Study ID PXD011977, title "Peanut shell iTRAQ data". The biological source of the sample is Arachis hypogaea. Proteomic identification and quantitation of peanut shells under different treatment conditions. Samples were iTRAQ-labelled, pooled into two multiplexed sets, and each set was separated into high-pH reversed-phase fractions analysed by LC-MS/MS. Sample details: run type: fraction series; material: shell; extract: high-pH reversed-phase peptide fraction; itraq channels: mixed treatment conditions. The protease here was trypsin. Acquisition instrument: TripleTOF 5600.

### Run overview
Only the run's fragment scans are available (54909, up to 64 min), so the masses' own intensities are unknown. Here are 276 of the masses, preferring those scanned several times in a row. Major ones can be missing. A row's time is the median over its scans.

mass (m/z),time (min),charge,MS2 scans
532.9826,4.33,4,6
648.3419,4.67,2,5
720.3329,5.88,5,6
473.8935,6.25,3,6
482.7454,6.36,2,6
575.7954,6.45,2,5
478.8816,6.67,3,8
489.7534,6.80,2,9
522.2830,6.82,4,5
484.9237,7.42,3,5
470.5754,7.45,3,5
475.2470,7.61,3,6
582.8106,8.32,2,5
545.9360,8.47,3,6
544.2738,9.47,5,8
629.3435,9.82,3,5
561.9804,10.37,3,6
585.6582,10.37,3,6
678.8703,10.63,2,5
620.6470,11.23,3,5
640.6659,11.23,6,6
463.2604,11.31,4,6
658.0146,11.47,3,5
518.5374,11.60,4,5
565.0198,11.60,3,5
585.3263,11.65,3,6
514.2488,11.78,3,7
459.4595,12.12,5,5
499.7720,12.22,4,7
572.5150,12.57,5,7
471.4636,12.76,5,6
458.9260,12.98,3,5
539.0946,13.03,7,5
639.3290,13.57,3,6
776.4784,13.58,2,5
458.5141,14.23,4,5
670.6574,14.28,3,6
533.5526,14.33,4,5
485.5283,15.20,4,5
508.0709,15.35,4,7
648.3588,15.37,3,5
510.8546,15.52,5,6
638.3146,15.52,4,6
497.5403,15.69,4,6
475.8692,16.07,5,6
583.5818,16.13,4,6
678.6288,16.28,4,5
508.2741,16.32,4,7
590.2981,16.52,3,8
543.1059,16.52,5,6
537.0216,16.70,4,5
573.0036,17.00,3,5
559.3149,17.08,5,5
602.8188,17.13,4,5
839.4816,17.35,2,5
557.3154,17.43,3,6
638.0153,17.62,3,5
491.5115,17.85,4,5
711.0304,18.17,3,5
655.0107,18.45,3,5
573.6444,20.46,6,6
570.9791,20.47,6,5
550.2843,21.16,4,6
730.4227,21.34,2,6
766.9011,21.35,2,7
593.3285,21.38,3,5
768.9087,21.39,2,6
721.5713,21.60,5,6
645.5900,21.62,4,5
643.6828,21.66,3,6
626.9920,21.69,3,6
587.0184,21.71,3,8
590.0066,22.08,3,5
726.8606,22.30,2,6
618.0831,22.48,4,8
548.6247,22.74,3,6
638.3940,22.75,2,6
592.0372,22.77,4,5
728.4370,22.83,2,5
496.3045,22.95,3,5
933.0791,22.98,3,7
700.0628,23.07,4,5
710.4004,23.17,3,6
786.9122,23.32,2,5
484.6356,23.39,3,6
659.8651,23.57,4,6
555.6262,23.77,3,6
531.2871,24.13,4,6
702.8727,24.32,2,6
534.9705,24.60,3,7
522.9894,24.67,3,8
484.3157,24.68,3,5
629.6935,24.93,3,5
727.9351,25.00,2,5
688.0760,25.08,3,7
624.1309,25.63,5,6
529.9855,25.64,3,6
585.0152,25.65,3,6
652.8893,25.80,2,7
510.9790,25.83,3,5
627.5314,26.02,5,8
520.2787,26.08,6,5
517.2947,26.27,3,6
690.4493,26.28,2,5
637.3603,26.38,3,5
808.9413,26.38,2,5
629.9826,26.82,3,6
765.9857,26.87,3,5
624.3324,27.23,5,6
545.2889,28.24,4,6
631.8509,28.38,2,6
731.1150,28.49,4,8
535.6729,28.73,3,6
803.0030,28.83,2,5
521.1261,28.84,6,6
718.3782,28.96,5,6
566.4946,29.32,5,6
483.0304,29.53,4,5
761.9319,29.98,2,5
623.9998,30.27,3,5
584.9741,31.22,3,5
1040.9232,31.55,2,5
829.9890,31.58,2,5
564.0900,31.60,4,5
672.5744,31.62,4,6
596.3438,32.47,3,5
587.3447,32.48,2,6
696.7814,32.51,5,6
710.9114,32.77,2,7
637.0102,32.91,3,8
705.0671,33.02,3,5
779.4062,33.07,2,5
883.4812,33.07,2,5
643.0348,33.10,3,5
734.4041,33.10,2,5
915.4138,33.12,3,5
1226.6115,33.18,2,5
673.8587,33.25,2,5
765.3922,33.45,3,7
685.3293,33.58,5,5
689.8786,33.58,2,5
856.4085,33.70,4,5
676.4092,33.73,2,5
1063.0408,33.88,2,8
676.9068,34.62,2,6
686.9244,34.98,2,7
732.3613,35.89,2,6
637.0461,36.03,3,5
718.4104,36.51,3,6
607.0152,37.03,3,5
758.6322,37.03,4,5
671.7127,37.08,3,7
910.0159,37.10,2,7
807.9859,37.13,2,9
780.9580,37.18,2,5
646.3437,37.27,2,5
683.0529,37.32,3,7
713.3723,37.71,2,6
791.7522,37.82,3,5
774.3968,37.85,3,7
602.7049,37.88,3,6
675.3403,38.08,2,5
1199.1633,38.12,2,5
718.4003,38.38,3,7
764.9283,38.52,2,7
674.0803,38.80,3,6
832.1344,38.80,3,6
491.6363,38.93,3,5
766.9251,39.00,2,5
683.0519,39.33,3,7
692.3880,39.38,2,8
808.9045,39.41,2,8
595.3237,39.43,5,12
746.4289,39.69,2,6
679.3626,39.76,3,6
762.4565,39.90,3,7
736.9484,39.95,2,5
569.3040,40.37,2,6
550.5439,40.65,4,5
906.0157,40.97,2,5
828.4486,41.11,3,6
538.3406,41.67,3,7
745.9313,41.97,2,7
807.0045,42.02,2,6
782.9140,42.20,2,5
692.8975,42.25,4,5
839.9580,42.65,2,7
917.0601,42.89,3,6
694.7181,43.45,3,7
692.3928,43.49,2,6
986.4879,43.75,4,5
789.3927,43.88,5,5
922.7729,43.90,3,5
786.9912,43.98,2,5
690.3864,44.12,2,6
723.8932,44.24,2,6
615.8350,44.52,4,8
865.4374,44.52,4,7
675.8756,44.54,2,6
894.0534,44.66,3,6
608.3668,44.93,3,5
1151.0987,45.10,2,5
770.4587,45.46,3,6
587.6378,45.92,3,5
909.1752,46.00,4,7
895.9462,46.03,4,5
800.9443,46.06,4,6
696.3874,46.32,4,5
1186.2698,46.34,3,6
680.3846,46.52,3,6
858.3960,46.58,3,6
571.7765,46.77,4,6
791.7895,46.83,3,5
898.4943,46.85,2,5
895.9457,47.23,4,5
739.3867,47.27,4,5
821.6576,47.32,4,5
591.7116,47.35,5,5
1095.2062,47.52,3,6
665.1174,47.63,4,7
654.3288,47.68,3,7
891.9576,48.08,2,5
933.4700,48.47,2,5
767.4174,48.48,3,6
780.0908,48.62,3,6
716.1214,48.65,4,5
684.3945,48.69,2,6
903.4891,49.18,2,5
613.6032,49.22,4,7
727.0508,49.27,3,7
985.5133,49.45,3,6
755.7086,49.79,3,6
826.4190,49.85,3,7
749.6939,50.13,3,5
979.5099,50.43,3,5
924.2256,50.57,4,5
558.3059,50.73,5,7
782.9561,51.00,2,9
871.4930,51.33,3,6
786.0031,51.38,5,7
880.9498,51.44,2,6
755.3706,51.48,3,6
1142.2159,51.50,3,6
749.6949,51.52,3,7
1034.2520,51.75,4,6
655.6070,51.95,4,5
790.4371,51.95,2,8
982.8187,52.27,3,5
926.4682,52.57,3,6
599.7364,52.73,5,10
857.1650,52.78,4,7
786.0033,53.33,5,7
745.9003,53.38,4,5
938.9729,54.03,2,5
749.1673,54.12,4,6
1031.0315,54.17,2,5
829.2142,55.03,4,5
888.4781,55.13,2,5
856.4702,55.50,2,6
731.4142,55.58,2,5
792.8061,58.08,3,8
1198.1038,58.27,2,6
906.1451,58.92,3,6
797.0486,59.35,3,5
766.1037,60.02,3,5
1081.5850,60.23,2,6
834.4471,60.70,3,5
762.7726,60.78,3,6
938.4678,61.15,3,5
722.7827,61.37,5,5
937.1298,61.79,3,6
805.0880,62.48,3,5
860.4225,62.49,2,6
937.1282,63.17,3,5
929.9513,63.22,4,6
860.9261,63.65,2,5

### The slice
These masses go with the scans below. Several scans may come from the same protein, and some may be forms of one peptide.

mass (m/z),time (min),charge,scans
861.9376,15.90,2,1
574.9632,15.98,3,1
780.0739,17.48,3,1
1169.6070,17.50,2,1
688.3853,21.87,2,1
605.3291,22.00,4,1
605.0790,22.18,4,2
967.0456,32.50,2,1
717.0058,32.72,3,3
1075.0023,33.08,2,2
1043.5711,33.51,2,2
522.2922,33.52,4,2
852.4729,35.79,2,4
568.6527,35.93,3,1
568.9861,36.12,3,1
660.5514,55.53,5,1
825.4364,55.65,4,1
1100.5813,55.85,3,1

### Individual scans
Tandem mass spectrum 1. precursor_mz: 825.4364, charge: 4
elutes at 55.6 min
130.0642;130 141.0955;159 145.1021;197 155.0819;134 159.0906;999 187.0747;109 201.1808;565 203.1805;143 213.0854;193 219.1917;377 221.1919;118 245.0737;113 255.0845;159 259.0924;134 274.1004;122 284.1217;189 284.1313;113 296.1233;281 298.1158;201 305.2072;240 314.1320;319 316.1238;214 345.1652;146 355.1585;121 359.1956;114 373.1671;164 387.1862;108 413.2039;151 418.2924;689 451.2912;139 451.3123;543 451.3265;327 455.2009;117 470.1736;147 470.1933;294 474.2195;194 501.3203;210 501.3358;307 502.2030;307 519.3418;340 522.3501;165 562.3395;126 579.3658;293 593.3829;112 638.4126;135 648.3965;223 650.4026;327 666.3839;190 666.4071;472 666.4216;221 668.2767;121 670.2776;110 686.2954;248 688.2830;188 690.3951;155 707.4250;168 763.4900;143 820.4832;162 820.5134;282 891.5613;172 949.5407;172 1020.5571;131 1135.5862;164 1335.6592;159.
Ions assigned: y1 = 451.3123, y2 = 579.3658, y3 = 707.4250, y4 = 820.5134, b1 = 418.2924, b2 = 519.3418, b3 = 666.4071, b5 = 820.4832, b6 = 949.5407, b7 = 1020.5571, b8 = 1135.5862, b10 = 1335.6592, y2-NH3 = 562.3395, y3-NH3 = 690.3951, b2-H2O = 501.3358, b3-H2O = 648.3965, a3 = 638.4126, internal TGD = 274.1004, internal PGE = 284.1217, internal PDT-H2O = 296.1233, internal PDT = 314.1320, internal PGEA = 355.1585, internal VTGD = 373.1671, internal TGDI = 387.1862, intact tag = 305.2072
Top candidate: (+304.21)-ITFPGEADEAPDTVTGDIVFVLQQK(+304.21)
Estimated probability: 99%
Protein: DnaJ protein (Ahy_A08g039572, A0A444Y7B3)

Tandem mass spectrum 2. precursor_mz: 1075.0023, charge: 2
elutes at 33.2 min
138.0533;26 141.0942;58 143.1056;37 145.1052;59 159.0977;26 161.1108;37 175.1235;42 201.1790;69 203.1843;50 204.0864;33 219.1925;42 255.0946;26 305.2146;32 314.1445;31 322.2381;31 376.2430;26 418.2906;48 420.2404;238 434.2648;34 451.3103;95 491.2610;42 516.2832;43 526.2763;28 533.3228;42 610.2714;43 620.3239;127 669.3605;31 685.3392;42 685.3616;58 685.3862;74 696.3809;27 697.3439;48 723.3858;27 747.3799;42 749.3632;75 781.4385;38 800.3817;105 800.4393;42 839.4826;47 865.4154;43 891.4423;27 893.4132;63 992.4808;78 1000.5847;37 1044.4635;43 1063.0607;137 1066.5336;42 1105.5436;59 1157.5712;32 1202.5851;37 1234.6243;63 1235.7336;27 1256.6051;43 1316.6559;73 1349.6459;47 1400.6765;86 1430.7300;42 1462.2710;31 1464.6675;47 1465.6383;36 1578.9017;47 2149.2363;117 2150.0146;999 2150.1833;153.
Ions assigned: y5 = 685.3616, y6 = 800.3817, y8 = 1044.4635, y10 = 1256.6051, y12 = 1400.6765, y15++ = 865.4154, b1 = 420.2404, b3 = 620.3239, b4 = 749.3632, b6 = 893.4132, b7 = 992.4808, b9 = 1234.6243, b10 = 1349.6459, b11 = 1464.6675, intact tag = 305.2146
Top candidate: (+304.21)-DAEEGSVLEDDYFLSR
Estimated probability: 99%
Protein: Aspergillus nuclease S1 (Ahy_A05g022245, A0A445D038)

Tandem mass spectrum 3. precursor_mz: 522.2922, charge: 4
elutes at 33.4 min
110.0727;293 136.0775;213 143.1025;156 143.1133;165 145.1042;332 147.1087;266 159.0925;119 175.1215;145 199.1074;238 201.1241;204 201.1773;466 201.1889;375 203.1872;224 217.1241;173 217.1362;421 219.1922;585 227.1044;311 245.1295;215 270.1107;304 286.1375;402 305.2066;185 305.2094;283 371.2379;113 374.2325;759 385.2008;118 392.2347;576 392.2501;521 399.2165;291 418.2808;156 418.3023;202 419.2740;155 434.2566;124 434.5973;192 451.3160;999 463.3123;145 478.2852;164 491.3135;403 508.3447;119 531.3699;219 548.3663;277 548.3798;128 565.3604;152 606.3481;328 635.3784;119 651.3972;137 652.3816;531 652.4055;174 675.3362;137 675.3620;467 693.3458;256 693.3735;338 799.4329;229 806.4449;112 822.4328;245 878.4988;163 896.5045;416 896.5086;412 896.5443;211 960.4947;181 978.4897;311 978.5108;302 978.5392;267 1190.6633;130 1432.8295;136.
Ions assigned: y1 = 451.3160, y2 = 565.3604, y3 = 652.3816, y5 = 896.5086, b1 = 392.2501, b2 = 491.3135, b3 = 606.3481, b4 = 693.3735, b5 = 806.4449, b7 = 978.5108, b9 = 1190.6633, y3-NH3 = 635.3784, y5-H2O = 878.4988, y6-NH3 = 978.5392, b4-H2O = 675.3620, b7-H2O = 960.4947, a2 = 463.3123, internal LGD = 286.1375
Top candidate: (+304.21)-SVN(+0.98)SLGDLVPFSNK(+304.21)
Estimated probability: 99%
Protein: allene-oxide cyclase (Ahy_B10g105960, A0A444X9B6)

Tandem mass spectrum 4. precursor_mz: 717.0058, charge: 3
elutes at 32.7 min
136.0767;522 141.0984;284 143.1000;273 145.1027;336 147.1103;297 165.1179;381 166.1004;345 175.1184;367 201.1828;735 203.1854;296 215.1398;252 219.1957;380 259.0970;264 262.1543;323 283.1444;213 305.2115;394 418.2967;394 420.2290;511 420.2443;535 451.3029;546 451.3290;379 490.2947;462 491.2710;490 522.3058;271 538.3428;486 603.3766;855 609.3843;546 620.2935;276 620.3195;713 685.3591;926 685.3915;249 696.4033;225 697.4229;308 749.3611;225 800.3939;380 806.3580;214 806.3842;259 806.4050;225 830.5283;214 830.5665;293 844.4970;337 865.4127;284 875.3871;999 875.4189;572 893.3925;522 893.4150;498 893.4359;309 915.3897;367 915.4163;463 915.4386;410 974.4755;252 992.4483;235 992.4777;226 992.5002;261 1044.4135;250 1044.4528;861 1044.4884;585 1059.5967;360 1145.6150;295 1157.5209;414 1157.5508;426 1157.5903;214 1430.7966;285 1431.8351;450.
Same neutral mass as scan 2, at another charge and at about the same time. Shared peaks include that scan's b3, b4, b6, b7, y5, y6, y8 and y15++.
Ions assigned: y1 = 175.1184, y2 = 262.1543, y4 = 522.3058, y5 = 685.3591, y6 = 800.3939, y7 = 915.4163, y8 = 1044.4528, y9 = 1157.5508, y15++ = 865.4127, b1 = 420.2443, b2 = 491.2710, b3 = 620.3195, b4 = 749.3611, b5 = 806.3842, b6 = 893.4150, b7 = 992.4777, y10-NH3++ = 620.2935, b6-H2O = 875.4189, b7-H2O = 974.4755, imm Y = 136.0767, intact tag = 305.2115
Top candidate: (+304.21)-DAEEGSVLEDDYFLSR
Estimated probability: 99%
Protein: Aspergillus nuclease S1 (Ahy_A05g022245, A0A445D038)

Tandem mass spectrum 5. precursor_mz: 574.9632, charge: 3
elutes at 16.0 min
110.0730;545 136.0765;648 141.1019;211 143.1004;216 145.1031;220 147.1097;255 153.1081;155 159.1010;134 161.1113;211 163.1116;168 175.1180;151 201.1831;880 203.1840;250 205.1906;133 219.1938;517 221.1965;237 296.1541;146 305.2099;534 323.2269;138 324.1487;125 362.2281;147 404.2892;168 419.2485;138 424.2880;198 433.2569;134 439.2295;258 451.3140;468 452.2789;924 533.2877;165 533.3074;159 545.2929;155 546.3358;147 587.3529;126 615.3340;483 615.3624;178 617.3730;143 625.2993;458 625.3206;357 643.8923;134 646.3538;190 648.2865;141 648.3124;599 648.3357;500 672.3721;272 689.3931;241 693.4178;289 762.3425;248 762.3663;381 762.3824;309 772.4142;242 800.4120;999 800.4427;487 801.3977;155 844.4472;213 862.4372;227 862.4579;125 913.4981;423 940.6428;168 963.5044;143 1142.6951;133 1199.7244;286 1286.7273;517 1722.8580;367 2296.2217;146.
Ions assigned: y1 = 175.1180, y3 = 439.2295, y4 = 625.2993, y5 = 762.3663, b1 = 362.2281, b2 = 419.2485, b3 = 533.3074, b4 = 648.3357, b6 = 862.4579, b6-H2O = 844.4472, imm H = 110.0730, imm Y = 136.0765, intact tag = 305.2099
Top candidate: (+304.21)-GGNDITVHWYTR
Estimated probability: 99%
Protein: Aspergillus nuclease S1 (Ahy_A05g022245, A0A445D038)

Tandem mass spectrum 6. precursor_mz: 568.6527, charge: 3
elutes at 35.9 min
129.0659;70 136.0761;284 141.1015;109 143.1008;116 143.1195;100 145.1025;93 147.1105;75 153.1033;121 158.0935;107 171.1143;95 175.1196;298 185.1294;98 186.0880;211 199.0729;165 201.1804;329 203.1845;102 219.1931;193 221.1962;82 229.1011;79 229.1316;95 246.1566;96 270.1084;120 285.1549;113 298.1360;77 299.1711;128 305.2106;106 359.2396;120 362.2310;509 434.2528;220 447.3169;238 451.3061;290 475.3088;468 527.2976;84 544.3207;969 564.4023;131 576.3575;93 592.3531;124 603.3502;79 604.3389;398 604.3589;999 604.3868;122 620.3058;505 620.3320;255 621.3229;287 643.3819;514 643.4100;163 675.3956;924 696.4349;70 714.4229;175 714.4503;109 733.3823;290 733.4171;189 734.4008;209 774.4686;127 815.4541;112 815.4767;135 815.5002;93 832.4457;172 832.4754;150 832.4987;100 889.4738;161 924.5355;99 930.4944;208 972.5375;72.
Ions assigned: y1 = 175.1196, y2 = 246.1566, y3 = 359.2396, y5 = 544.3207, y6 = 643.3819, y7 = 714.4229, y8 = 815.4767, y9 = 930.4944, b1 = 362.2310, b2 = 475.3088, b3 = 604.3589, b4 = 675.3956, b5 = 774.4686, y1-NH3 = 158.0935, y2-NH3 = 229.1316, y5-NH3 = 527.2976, b7-H2O = 972.5375, a2 = 447.3169, a3 = 576.3575, internal AV = 171.1143, internal LA = 185.1294, internal GQ = 186.0880, internal VGQ = 285.1549, internal GQL = 299.1711, intact tag = 305.2106
Top candidate: (+304.21)-GLEAVDTAVGQLAR
Estimated probability: 99%
Protein: Metalloenzyme domain-containing protein (Ahy_A04g017392, A0A445DAV0)

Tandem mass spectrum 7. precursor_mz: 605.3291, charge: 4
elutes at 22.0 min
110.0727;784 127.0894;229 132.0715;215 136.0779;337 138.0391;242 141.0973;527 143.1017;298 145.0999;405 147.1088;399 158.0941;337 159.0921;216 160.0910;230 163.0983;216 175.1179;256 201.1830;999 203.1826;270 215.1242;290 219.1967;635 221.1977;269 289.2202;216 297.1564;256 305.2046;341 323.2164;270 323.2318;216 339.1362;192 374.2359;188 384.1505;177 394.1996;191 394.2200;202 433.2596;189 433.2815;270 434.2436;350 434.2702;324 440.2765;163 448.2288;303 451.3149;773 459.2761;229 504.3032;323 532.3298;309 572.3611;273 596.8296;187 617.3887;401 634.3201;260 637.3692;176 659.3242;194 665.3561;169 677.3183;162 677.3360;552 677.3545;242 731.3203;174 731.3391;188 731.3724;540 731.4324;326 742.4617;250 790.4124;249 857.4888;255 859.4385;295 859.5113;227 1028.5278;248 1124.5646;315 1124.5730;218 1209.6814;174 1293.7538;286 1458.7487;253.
Ions assigned: y1 = 175.1179, y3 = 448.2288, y4 = 634.3201, y5 = 731.3724, y9 = 1124.5646, b3 = 677.3360, b4 = 790.4124, b6 = 1293.7538, y1-NH3 = 158.0941, b3-H2O = 659.3242, imm W = 159.0921
Top candidate: (+304.21)-EQDLAK(+304.21)PPAQPWWSR via the M+1 peak
Estimated probability: 99%
Protein: Methyltransferase (Ahy_A07g034760, A0A445CCX5)

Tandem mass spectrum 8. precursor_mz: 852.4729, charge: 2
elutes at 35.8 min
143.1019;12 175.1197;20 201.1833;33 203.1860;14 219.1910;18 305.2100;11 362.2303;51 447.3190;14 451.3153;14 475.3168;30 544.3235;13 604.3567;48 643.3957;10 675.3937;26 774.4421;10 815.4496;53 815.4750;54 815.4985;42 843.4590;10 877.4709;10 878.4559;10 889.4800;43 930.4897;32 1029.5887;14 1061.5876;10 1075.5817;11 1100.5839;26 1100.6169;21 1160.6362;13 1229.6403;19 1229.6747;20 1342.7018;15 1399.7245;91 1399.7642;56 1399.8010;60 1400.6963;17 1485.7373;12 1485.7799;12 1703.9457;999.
Same neutral mass as scan 6, at another charge and at about the same time. Shared peaks include scan 6's b2, b3, b4, y1, y5, y6, y8 and y9.
Ions assigned: y1 = 175.1197, y5 = 544.3235, y6 = 643.3957, y8 = 815.4750, y9 = 930.4897, y10 = 1029.5887, y11 = 1100.6169, y12 = 1229.6403, b1 = 362.2303, b2 = 475.3168, b3 = 604.3567, b4 = 675.3937, b6 = 889.4800, b8 = 1061.5876, b9 = 1160.6362, a2 = 447.3190, prec = 1703.9457, intact tag = 305.2100
Top candidate: (+304.21)-GLEAVDTAVGQLAR
Estimated probability: 99%
Protein: Metalloenzyme domain-containing protein (Ahy_A04g017392, A0A445DAV0)

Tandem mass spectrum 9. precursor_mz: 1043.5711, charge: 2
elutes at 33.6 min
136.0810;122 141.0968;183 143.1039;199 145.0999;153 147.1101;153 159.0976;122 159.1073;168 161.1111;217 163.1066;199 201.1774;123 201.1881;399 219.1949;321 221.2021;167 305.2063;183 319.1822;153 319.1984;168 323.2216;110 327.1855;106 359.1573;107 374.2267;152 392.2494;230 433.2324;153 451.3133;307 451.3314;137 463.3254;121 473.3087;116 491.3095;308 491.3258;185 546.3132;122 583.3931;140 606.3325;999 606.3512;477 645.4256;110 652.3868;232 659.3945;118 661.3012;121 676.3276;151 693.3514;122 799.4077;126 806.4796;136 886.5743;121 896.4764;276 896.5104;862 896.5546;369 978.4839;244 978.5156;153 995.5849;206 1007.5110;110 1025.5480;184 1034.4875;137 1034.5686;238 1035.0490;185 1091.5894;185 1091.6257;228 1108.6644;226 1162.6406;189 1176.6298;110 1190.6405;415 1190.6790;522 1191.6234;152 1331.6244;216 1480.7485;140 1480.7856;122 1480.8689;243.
Same neutral mass as scan 3, in a different charge state and at about the same time. Recurring here: that scan's b1, b2, b7, b9, y1, y3 and y5.
Ions assigned: y1 = 451.3133, y3 = 652.3868, y5 = 896.5104, y6 = 995.5849, y7 = 1108.6644, b1 = 392.2494, b2 = 491.3095, b3 = 606.3325, b7 = 978.5156, b8 = 1091.5894, b9 = 1190.6405, y7-NH3 = 1091.6257, y7-NH3++ = 546.3132, b2-H2O = 473.3087, a2 = 463.3254, prec-H2O++ = 1034.5686
Top candidate: (+304.21)-SVN(+0.98)SLGDLVPFSNK(+304.21)
Estimated probability: 99%
Protein: allene-oxide cyclase (Ahy_B10g105960, A0A444X9B6)

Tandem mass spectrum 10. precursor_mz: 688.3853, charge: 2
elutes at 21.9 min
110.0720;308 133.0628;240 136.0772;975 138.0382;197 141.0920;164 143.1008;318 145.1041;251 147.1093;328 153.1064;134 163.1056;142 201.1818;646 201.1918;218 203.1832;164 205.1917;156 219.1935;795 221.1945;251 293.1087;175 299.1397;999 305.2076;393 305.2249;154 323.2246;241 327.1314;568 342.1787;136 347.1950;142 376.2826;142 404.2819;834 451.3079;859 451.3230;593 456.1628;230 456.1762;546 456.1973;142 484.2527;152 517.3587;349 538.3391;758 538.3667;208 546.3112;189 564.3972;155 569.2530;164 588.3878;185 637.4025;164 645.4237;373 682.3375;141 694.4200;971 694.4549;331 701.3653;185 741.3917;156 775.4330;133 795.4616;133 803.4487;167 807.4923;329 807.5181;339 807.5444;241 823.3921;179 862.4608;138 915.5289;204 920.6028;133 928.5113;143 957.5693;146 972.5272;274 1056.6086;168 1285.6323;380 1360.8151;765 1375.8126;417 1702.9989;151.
Ions assigned: y1 = 451.3230, y2 = 538.3391, y3 = 637.4025, y5 = 807.5181, y6 = 920.6028, b2 = 327.1314, b3 = 456.1762, b4 = 569.2530, b5 = 682.3375, a2 = 299.1397, imm Y = 136.0772, intact tag = 305.2076
Top candidate: YYEILGVSK(+304.21)
Estimated probability: 99%
Protein: DnaJ protein (Ahy_A08g039572, A0A444Y7B3)

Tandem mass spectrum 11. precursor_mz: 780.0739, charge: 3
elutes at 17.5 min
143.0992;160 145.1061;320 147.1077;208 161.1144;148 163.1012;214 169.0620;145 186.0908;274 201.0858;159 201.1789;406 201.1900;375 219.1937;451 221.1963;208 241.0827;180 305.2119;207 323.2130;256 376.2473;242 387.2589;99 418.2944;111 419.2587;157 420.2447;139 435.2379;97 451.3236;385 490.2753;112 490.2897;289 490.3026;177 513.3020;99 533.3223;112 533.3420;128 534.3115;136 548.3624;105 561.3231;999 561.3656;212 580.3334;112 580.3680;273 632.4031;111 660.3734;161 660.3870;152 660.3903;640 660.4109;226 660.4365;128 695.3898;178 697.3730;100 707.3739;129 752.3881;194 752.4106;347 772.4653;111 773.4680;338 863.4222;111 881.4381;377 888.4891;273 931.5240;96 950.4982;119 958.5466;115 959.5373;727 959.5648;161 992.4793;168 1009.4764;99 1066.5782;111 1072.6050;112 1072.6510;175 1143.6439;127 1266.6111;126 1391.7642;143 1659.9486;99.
Ions assigned: y1 = 451.3236, y2 = 580.3680, y3 = 695.3898, y4 = 752.4106, y5 = 881.4381, y9 = 1266.6111, b1 = 376.2473, b2 = 490.2897, b3 = 561.3231, b4 = 660.3903, b5 = 773.4680, b6 = 888.4891, b7 = 959.5373, b8 = 1072.6510, b9 = 1143.6439, y5-H2O = 863.4222, y6-NH3 = 992.4793, a3 = 533.3420, a4 = 632.4031, intact tag = 305.2119
Top candidate: (+304.21)-ANAVLN(+0.98)ALAEGQQ(+0.98)GDEK(+304.21)
Estimated probability: 95%
Protein: Probable 6-phosphogluconolactonase (Ahy_A08g037935, A0A445BSF3)

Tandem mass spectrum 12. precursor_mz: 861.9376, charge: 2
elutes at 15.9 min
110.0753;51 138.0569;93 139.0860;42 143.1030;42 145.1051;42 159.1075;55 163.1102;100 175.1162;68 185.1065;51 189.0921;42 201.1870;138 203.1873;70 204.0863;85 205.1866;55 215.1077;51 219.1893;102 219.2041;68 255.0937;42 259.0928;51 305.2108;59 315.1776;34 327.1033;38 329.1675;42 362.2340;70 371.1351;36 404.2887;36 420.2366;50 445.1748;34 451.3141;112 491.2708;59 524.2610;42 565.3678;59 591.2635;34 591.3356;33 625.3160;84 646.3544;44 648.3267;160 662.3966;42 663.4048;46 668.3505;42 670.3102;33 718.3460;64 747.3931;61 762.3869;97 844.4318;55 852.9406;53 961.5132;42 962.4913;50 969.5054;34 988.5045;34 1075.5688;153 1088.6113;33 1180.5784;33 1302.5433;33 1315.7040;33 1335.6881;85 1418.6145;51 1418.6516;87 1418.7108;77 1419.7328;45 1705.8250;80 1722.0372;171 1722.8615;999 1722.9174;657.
The same neutral mass as scan 5, at another charge and at about the same time. The peaks in common include that scan's b1, b4 and y1.
Ions assigned: y1 = 175.1162, y4 = 625.3160, y7 = 962.4913, y8 = 1075.5688, b1 = 362.2340, b4 = 648.3267, b7 = 961.5132, b6-H2O = 844.4318, prec-H2O++ = 852.9406, intact tag = 305.2108
Top candidate: (+304.21)-GGNDITVHWYTR
Estimated probability: 90%
Protein: Aspergillus nuclease S1 (Ahy_A05g022245, A0A445D038)

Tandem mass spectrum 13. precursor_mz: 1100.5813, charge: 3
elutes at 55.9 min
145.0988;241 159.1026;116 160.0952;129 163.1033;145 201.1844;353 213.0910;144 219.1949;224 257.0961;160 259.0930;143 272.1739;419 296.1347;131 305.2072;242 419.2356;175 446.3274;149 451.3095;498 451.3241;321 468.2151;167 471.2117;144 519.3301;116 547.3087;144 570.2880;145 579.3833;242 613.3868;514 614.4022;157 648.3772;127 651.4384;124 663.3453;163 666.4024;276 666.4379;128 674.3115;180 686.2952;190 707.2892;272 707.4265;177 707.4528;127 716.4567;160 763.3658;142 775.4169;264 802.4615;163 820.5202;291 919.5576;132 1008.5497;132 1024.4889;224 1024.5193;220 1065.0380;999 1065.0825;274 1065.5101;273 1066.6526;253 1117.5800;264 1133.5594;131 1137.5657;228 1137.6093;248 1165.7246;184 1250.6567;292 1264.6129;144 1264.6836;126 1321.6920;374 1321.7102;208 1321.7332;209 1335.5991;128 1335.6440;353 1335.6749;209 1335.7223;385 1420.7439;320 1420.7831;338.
Ions assigned: y1 = 451.3241, y2 = 579.3833, y3 = 707.4265, y4 = 820.5202, y6 = 1066.6526, y7 = 1165.7246, b3 = 666.4024, b9 = 1264.6129, b10 = 1335.6749, b5-H2O = 802.4615, b8-H2O = 1117.5800
Top candidate: (+304.21)-ITFPGEADEAPDTVTGDIVFVLQQK(+304.21) via the M+1 peak
Estimated probability: 80%
Protein: DnaJ protein (Ahy_A08g039572, A0A444Y7B3), if the peptide is right

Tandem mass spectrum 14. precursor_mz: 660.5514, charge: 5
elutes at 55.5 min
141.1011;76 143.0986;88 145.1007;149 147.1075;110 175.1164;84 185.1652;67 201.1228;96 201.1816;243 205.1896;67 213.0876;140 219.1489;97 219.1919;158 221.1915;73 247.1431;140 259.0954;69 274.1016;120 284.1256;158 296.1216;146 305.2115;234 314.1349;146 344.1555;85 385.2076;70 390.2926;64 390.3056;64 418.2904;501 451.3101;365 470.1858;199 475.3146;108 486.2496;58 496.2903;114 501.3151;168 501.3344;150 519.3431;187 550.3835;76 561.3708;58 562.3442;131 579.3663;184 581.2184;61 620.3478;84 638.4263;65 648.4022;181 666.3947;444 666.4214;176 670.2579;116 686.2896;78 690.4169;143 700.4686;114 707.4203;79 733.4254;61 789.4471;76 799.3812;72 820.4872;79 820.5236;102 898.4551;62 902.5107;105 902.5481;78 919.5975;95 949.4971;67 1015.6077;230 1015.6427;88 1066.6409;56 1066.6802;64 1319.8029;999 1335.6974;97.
Same neutral mass as scan 1, at another charge and at about the same time. Shared peaks include scan 1's b1, b2, b3, b5, y1, y2 and y4.
Ions assigned: y1 = 451.3101, y2 = 579.3663, y4 = 820.5236, y5 = 919.5975, y6 = 1066.6409, b1 = 418.2904, b2 = 519.3431, b3 = 666.4214, b5 = 820.4872, b10 = 1335.6974, y2-NH3 = 562.3442, y3-NH3 = 690.4169, y5-NH3 = 902.5481, b2-H2O = 501.3344, b3-H2O = 648.4022, a1 = 390.3056, a3 = 638.4263, internal TGD = 274.1016, internal PGE = 284.1256, internal PDT-H2O = 296.1216, internal PDT = 314.1349, internal GDIV = 385.2076, internal PGEAD = 470.1858, intact tag = 305.2115
Top candidate: (+304.21)-ITFPGEADEAPDTVTGDIVFVLQQK(+304.21)
Estimated probability: 90%
Protein: DnaJ protein (Ahy_A08g039572, A0A444Y7B3)

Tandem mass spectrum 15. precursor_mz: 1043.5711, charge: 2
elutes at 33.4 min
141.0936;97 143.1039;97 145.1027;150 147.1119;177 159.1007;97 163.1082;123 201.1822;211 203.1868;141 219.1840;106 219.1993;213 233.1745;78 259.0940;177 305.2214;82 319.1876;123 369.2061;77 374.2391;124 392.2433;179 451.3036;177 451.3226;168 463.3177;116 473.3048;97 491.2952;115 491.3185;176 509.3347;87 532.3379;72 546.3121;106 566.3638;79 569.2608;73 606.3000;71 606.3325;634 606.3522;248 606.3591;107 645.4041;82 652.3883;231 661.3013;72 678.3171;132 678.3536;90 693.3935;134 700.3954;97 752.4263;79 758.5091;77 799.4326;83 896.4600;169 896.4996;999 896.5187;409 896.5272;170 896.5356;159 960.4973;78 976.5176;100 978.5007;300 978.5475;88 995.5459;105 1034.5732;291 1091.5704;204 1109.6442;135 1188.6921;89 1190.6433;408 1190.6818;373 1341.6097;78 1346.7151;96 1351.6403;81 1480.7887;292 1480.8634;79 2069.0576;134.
Same precursor as scan 9 and at about the same time. Shared peaks include that scan's b2, b3, b7, b8, b9, y1, y3 and y5.
Ions assigned: y1 = 451.3226, y3 = 652.3883, y5 = 896.5187, b1 = 392.2433, b2 = 491.3185, b3 = 606.3325, b7 = 978.5007, b8 = 1091.5704, b9 = 1190.6433, y6-NH3 = 978.5475, b2-H2O = 473.3048, b7-H2O = 960.4973, a2 = 463.3177, prec-H2O++ = 1034.5732
Top candidate: (+304.21)-SVN(+0.98)SLGDLVPFSNK(+304.21)
Estimated probability: 99%
Protein: allene-oxide cyclase (Ahy_B10g105960, A0A444X9B6)

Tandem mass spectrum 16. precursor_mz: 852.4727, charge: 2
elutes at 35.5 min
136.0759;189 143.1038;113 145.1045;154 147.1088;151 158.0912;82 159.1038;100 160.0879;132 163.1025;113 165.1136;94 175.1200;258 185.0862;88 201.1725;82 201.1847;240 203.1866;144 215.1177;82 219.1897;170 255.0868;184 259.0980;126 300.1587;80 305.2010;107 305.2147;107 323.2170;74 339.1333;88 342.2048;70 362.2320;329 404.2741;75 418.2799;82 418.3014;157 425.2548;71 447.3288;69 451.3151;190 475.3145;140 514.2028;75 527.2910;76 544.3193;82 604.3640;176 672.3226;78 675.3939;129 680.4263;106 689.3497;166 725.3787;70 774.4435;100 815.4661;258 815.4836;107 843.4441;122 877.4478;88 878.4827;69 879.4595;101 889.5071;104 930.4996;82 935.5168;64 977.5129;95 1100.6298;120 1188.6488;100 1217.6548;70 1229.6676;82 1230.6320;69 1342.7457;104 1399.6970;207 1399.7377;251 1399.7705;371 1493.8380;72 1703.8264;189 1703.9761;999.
The same precursor as scan 8 and at about the same time. Recurring here: that scan's b2, b3, b4, y1, y5, y8, y9 and y12.
Ions assigned: y1 = 175.1200, y5 = 544.3193, y8 = 815.4661, y9 = 930.4996, y12 = 1229.6676, y13 = 1342.7457, b1 = 362.2320, b2 = 475.3145, b3 = 604.3640, b4 = 675.3939, b6 = 889.5071, b10 = 1217.6548, y1-NH3 = 158.0912, y5-NH3 = 527.2910, a2 = 447.3288, intact tag = 305.2147
Top candidate: (+304.21)-GLEAVDTAVGQLAR
Estimated probability: 99%
Protein: Metalloenzyme domain-containing protein (Ahy_A04g017392, A0A445DAV0)

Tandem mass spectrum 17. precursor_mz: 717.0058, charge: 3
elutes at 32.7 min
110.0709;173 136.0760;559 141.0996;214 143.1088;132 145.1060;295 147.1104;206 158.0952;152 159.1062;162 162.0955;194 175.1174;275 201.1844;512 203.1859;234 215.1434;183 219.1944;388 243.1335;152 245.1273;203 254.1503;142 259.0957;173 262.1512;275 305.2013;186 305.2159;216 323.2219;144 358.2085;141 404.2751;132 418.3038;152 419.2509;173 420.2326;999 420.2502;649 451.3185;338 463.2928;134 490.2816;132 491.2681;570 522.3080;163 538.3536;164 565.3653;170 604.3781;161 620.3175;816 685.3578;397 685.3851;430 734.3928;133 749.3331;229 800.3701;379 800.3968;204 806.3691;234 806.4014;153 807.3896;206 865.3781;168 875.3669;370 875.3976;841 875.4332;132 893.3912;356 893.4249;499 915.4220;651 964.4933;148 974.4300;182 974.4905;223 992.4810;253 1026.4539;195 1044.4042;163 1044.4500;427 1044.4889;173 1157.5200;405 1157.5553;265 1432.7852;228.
The same precursor as scan 4 and at about the same time. Recurring here: that scan's y1, y2, y4, y5, y6, y7, y8 and y9.
Ions assigned: y1 = 175.1174, y2 = 262.1512, y4 = 522.3080, y5 = 685.3578, y6 = 800.3968, y7 = 915.4220, y8 = 1044.4500, y9 = 1157.5553, b1 = 420.2326, b2 = 491.2681, b3 = 620.3175, b5 = 806.3691, b6 = 893.4249, b7 = 992.4810, y1-NH3 = 158.0952, y2-NH3 = 245.1273, y3-NH3 = 358.2085, y8-H2O = 1026.4539, b6-H2O = 875.3976, b7-H2O = 974.4905, internal LE = 243.1335, imm Y = 136.0760
Top candidate: (+304.21)-DAEEGSVLEDDYFLSR
Estimated probability: 99%
Protein: Aspergillus nuclease S1 (Ahy_A05g022245, A0A445D038)

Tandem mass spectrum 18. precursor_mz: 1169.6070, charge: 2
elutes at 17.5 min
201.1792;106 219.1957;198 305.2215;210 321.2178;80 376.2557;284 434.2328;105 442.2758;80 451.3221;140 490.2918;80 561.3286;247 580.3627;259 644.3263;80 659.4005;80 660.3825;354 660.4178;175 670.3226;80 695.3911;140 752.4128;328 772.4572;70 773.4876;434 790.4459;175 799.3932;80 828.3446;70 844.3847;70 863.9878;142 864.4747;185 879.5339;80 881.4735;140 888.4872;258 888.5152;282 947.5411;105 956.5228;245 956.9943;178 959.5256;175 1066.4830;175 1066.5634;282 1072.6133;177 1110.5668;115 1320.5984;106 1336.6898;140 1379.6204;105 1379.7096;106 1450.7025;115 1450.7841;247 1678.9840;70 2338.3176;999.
Same neutral mass as scan 11, at another charge and at about the same time. Shared peaks include scan 11's b1, b2, b3, y1, y2, y3 and y4.
Ions assigned: y1 = 451.3221, y2 = 580.3627, y3 = 695.3911, y4 = 752.4128, y10 = 1379.7096, b1 = 376.2557, b2 = 490.2918, b3 = 561.3286, b5 = 773.4876, b6 = 888.5152, b8 = 1072.6133
Top candidate: (+304.21)-ANAVLN(+0.98)ALAEGQQ(+0.98)GDEK(+304.21)
Estimated probability: 50%
Lower-ranked matches: (+304.21)-ANAVLN(+0.98)ALAEGQ(+0.98)QGDEK(+304.21) [40%]
Protein: Probable 6-phosphogluconolactonase (Ahy_A08g037935, A0A445BSF3)

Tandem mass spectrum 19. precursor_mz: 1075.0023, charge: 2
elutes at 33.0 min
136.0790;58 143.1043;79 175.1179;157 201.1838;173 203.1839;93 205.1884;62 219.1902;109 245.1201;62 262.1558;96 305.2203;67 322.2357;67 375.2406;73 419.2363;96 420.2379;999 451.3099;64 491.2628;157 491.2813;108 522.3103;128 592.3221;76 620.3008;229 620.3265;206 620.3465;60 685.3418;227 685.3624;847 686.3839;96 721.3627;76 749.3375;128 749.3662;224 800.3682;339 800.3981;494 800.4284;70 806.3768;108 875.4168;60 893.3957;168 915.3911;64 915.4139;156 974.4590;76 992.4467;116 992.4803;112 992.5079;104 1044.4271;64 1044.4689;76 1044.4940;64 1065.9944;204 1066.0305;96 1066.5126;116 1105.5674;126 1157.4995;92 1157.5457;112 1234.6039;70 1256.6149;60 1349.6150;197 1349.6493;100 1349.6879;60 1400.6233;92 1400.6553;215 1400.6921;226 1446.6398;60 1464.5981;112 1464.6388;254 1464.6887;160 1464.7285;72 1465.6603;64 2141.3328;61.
The same precursor as scan 2 and at about the same time. The peaks in common include scan 2's b9, b10, b11, y5, y6, y8, y10 and y12.
Ions assigned: y1 = 175.1179, y2 = 262.1558, y3 = 375.2406, y4 = 522.3103, y5 = 685.3624, y6 = 800.3981, y7 = 915.4139, y8 = 1044.4689, y9 = 1157.5457, y10 = 1256.6149, y12 = 1400.6553, b1 = 420.2379, b2 = 491.2813, b3 = 620.3265, b4 = 749.3662, b5 = 806.3768, b7 = 992.4803, b8 = 1105.5674, b9 = 1234.6039, b10 = 1349.6493, b11 = 1464.6887, y2-NH3 = 245.1201, y10-NH3++ = 620.3008, b6-H2O = 875.4168, b7-H2O = 974.4590, b11-H2O = 1446.6398, a3 = 592.3221, a4 = 721.3627, prec-H2O++ = 1065.9944, prec-NH3++ = 1066.5126
Top candidate: (+304.21)-DAEEGSVLEDDYFLSR
Estimated probability: 99%
Protein: Aspergillus nuclease S1 (Ahy_A05g022245, A0A445D038)

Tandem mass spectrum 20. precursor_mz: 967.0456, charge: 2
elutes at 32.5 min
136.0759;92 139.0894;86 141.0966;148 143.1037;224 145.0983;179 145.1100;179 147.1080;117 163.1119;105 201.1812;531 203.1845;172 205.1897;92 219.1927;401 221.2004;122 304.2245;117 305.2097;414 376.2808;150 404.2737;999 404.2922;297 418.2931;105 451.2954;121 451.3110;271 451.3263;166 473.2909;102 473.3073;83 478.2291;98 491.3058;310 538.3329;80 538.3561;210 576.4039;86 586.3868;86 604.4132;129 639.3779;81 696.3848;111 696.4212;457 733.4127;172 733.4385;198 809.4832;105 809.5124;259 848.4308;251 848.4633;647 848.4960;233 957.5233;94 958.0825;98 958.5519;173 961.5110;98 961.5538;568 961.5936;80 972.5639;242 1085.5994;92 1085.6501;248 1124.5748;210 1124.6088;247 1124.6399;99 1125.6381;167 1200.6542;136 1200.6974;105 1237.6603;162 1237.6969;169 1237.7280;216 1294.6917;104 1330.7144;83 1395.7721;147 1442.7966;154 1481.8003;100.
Ions assigned: y1 = 451.3110, y2 = 538.3561, y4 = 696.4212, y5 = 809.5124, y6 = 972.5639, y7 = 1085.6501, y8 = 1200.6974, y10 = 1442.7966, b1 = 404.2737, b2 = 491.3058, b4 = 733.4385, b5 = 848.4633, b6 = 961.5538, b7 = 1124.6088, b8 = 1237.6969, b10 = 1395.7721, b2-H2O = 473.3073, b3-H2O = 586.3868, a1 = 376.2808, a3 = 576.4039, prec-NH3++ = 958.5519, imm Y = 136.0759, intact tag = 305.2097
Top candidate: (+304.21)-VSLEDLYLGTSK(+304.21)
Estimated probability: 99%
Protein: DnaJ protein (Ahy_A08g039572, A0A444Y7B3)

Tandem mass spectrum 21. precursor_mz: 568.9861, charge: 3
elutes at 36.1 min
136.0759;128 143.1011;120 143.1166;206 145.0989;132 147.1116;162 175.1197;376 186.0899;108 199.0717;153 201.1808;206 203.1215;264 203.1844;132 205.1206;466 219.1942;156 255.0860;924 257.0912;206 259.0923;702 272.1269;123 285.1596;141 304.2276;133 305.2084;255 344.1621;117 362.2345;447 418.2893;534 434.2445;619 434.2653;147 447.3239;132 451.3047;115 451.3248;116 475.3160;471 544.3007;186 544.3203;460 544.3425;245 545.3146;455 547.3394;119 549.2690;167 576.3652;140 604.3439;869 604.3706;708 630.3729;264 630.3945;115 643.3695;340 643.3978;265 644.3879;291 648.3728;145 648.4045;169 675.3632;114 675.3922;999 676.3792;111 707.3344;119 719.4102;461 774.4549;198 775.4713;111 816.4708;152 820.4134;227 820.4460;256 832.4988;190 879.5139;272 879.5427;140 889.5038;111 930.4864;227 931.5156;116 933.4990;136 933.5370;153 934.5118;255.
Ions assigned: y1 = 175.1197, y5 = 544.3203, y6 = 643.3978, y9 = 930.4864, b1 = 362.2345, b2 = 475.3160, b3 = 604.3706, b4 = 675.3922, b5 = 774.4549, b6 = 889.5038, a2 = 447.3239, a3 = 576.3652
Top candidate: (+304.21)-GLEAVDTAVGQLAR via the M+1 peak
Estimated probability: 99%
Protein: Metalloenzyme domain-containing protein (Ahy_A04g017392, A0A445DAV0)

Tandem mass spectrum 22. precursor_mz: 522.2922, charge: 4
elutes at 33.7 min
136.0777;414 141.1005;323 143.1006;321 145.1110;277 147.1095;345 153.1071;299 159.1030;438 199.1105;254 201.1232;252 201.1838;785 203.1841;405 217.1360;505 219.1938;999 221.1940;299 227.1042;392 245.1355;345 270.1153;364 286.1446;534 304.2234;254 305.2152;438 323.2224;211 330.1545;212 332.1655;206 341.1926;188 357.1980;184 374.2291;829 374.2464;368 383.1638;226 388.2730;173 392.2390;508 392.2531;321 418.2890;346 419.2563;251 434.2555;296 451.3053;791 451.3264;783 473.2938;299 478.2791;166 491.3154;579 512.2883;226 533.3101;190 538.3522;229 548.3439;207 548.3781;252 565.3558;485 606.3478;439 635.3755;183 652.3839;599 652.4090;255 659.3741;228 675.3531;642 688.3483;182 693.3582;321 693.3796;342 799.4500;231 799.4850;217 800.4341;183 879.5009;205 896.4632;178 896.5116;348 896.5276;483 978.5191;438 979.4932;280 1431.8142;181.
The same precursor as scan 3 and at about the same time. Shared peaks include scan 3's b2, b3, b4, b7, y1, y2, y3 and y5.
Ions assigned: y1 = 451.3264, y2 = 565.3558, y3 = 652.3839, y4 = 799.4500, y5 = 896.5116, b1 = 392.2390, b2 = 491.3154, b3 = 606.3478, b4 = 693.3796, b7 = 978.5191, y2-NH3 = 548.3439, y3-NH3 = 635.3755, y5-NH3 = 879.5009, b2-H2O = 473.2938, b4-H2O = 675.3531, intact tag = 305.2152
Top candidate: (+304.21)-SVN(+0.98)SLGDLVPFSNK(+304.21)
Estimated probability: 99%
Protein: allene-oxide cyclase (Ahy_B10g105960, A0A444X9B6)

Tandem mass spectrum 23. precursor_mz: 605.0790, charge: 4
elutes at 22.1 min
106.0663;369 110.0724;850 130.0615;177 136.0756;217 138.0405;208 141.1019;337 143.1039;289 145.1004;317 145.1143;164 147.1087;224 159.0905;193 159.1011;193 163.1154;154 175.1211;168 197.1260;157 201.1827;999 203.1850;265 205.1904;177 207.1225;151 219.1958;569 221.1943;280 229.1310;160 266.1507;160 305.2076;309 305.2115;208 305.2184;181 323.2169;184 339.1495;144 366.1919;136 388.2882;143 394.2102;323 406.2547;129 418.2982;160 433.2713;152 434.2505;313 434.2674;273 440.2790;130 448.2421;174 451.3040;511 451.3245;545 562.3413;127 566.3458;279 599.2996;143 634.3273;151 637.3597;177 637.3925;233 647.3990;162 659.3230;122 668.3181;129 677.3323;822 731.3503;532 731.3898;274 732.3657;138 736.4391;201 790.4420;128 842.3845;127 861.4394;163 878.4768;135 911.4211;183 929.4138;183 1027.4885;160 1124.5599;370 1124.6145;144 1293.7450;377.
Ions assigned: y1 = 175.1211, y5 = 731.3503, y5++ = 366.1919, y8 = 1027.4885, y9 = 1124.5599, b1 = 434.2505, b3 = 677.3323, b5 = 861.4394, b6 = 1293.7450, y6-NH3 = 842.3845, b3-H2O = 659.3230, a1 = 406.2547, imm W = 159.0905, intact tag = 305.2076
Top candidate: (+304.21)-EQDLAK(+304.21)PPAQPWWSR
Estimated probability: 90%
Protein: Methyltransferase (Ahy_A07g034760, A0A445CCX5)

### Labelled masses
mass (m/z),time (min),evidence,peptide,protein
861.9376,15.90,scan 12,(+304.21)-GGNDITVHWYTR,Aspergillus nuclease S1 (A0A445D038)
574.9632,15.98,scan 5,(+304.21)-GGNDITVHWYTR,Aspergillus nuclease S1 (A0A445D038)
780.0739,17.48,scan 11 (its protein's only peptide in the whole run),(+304.21)-ANAVLN(+0.98)ALAEGQQ(+0.98)GDEK(+304.21),Probable 6-phosphogluconolactonase (A0A445BSF3) (rests on one peptide)
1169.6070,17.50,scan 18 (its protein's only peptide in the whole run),(+304.21)-ANAVLN(+0.98)ALAEGQQ(+0.98)GDEK(+304.21) (site uncertain),Probable 6-phosphogluconolactonase (A0A445BSF3) (rests on one peptide)
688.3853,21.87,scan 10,YYEILGVSK(+304.21),DnaJ protein (A0A444Y7B3)
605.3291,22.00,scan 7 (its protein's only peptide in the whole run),(+304.21)-EQDLAK(+304.21)PPAQPWWSR via the M+1 peak,Methyltransferase (A0A445CCX5) (rests on one peptide)
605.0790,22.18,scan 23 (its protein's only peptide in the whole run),(+304.21)-EQDLAK(+304.21)PPAQPWWSR,Methyltransferase (A0A445CCX5) (rests on one peptide)
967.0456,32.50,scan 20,(+304.21)-VSLEDLYLGTSK(+304.21),DnaJ protein (A0A444Y7B3)
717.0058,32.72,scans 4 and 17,(+304.21)-DAEEGSVLEDDYFLSR,Aspergillus nuclease S1 (A0A445D038)
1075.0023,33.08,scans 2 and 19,(+304.21)-DAEEGSVLEDDYFLSR,Aspergillus nuclease S1 (A0A445D038)
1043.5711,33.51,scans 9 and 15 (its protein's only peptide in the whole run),(+304.21)-SVN(+0.98)SLGDLVPFSNK(+304.21),allene-oxide cyclase (A0A444X9B6) (rests on one peptide)
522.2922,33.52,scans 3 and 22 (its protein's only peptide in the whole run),(+304.21)-SVN(+0.98)SLGDLVPFSNK(+304.21),allene-oxide cyclase (A0A444X9B6) (rests on one peptide)
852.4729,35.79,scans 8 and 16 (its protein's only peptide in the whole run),(+304.21)-GLEAVDTAVGQLAR,Metalloenzyme domain-containing protein (A0A445DAV0) (rests on one peptide)
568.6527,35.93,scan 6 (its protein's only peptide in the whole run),(+304.21)-GLEAVDTAVGQLAR,Metalloenzyme domain-containing protein (A0A445DAV0) (rests on one peptide)
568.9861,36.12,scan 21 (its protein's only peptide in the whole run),(+304.21)-GLEAVDTAVGQLAR via the M+1 peak,Metalloenzyme domain-containing protein (A0A445DAV0) (rests on one peptide)
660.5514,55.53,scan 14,(+304.21)-ITFPGEADEAPDTVTGDIVFVLQQK(+304.21),DnaJ protein (A0A444Y7B3)
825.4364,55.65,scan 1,(+304.21)-ITFPGEADEAPDTVTGDIVFVLQQK(+304.21),DnaJ protein (A0A444Y7B3)
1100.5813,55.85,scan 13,(+304.21)-ITFPGEADEAPDTVTGDIVFVLQQK(+304.21) via the M+1 peak (uncertain),"DnaJ protein (A0A444Y7B3), if the peptide is right"

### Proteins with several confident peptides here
- Scans 1, 10, 14 and 20: 3 peptides of DnaJ protein (Ahy_A08g039572, A0A444Y7B3). These scans cover residues 14-22, 128-139 and 237-261 of its 418 residues. Scan 13 may belong here too.
- Scans 2, 4, 5, 12, 17 and 19: 2 peptides of Aspergillus nuclease S1 (Ahy_A05g022245, A0A445D038). These scans cover residues 163-174 and 250-265 of its 296 residues.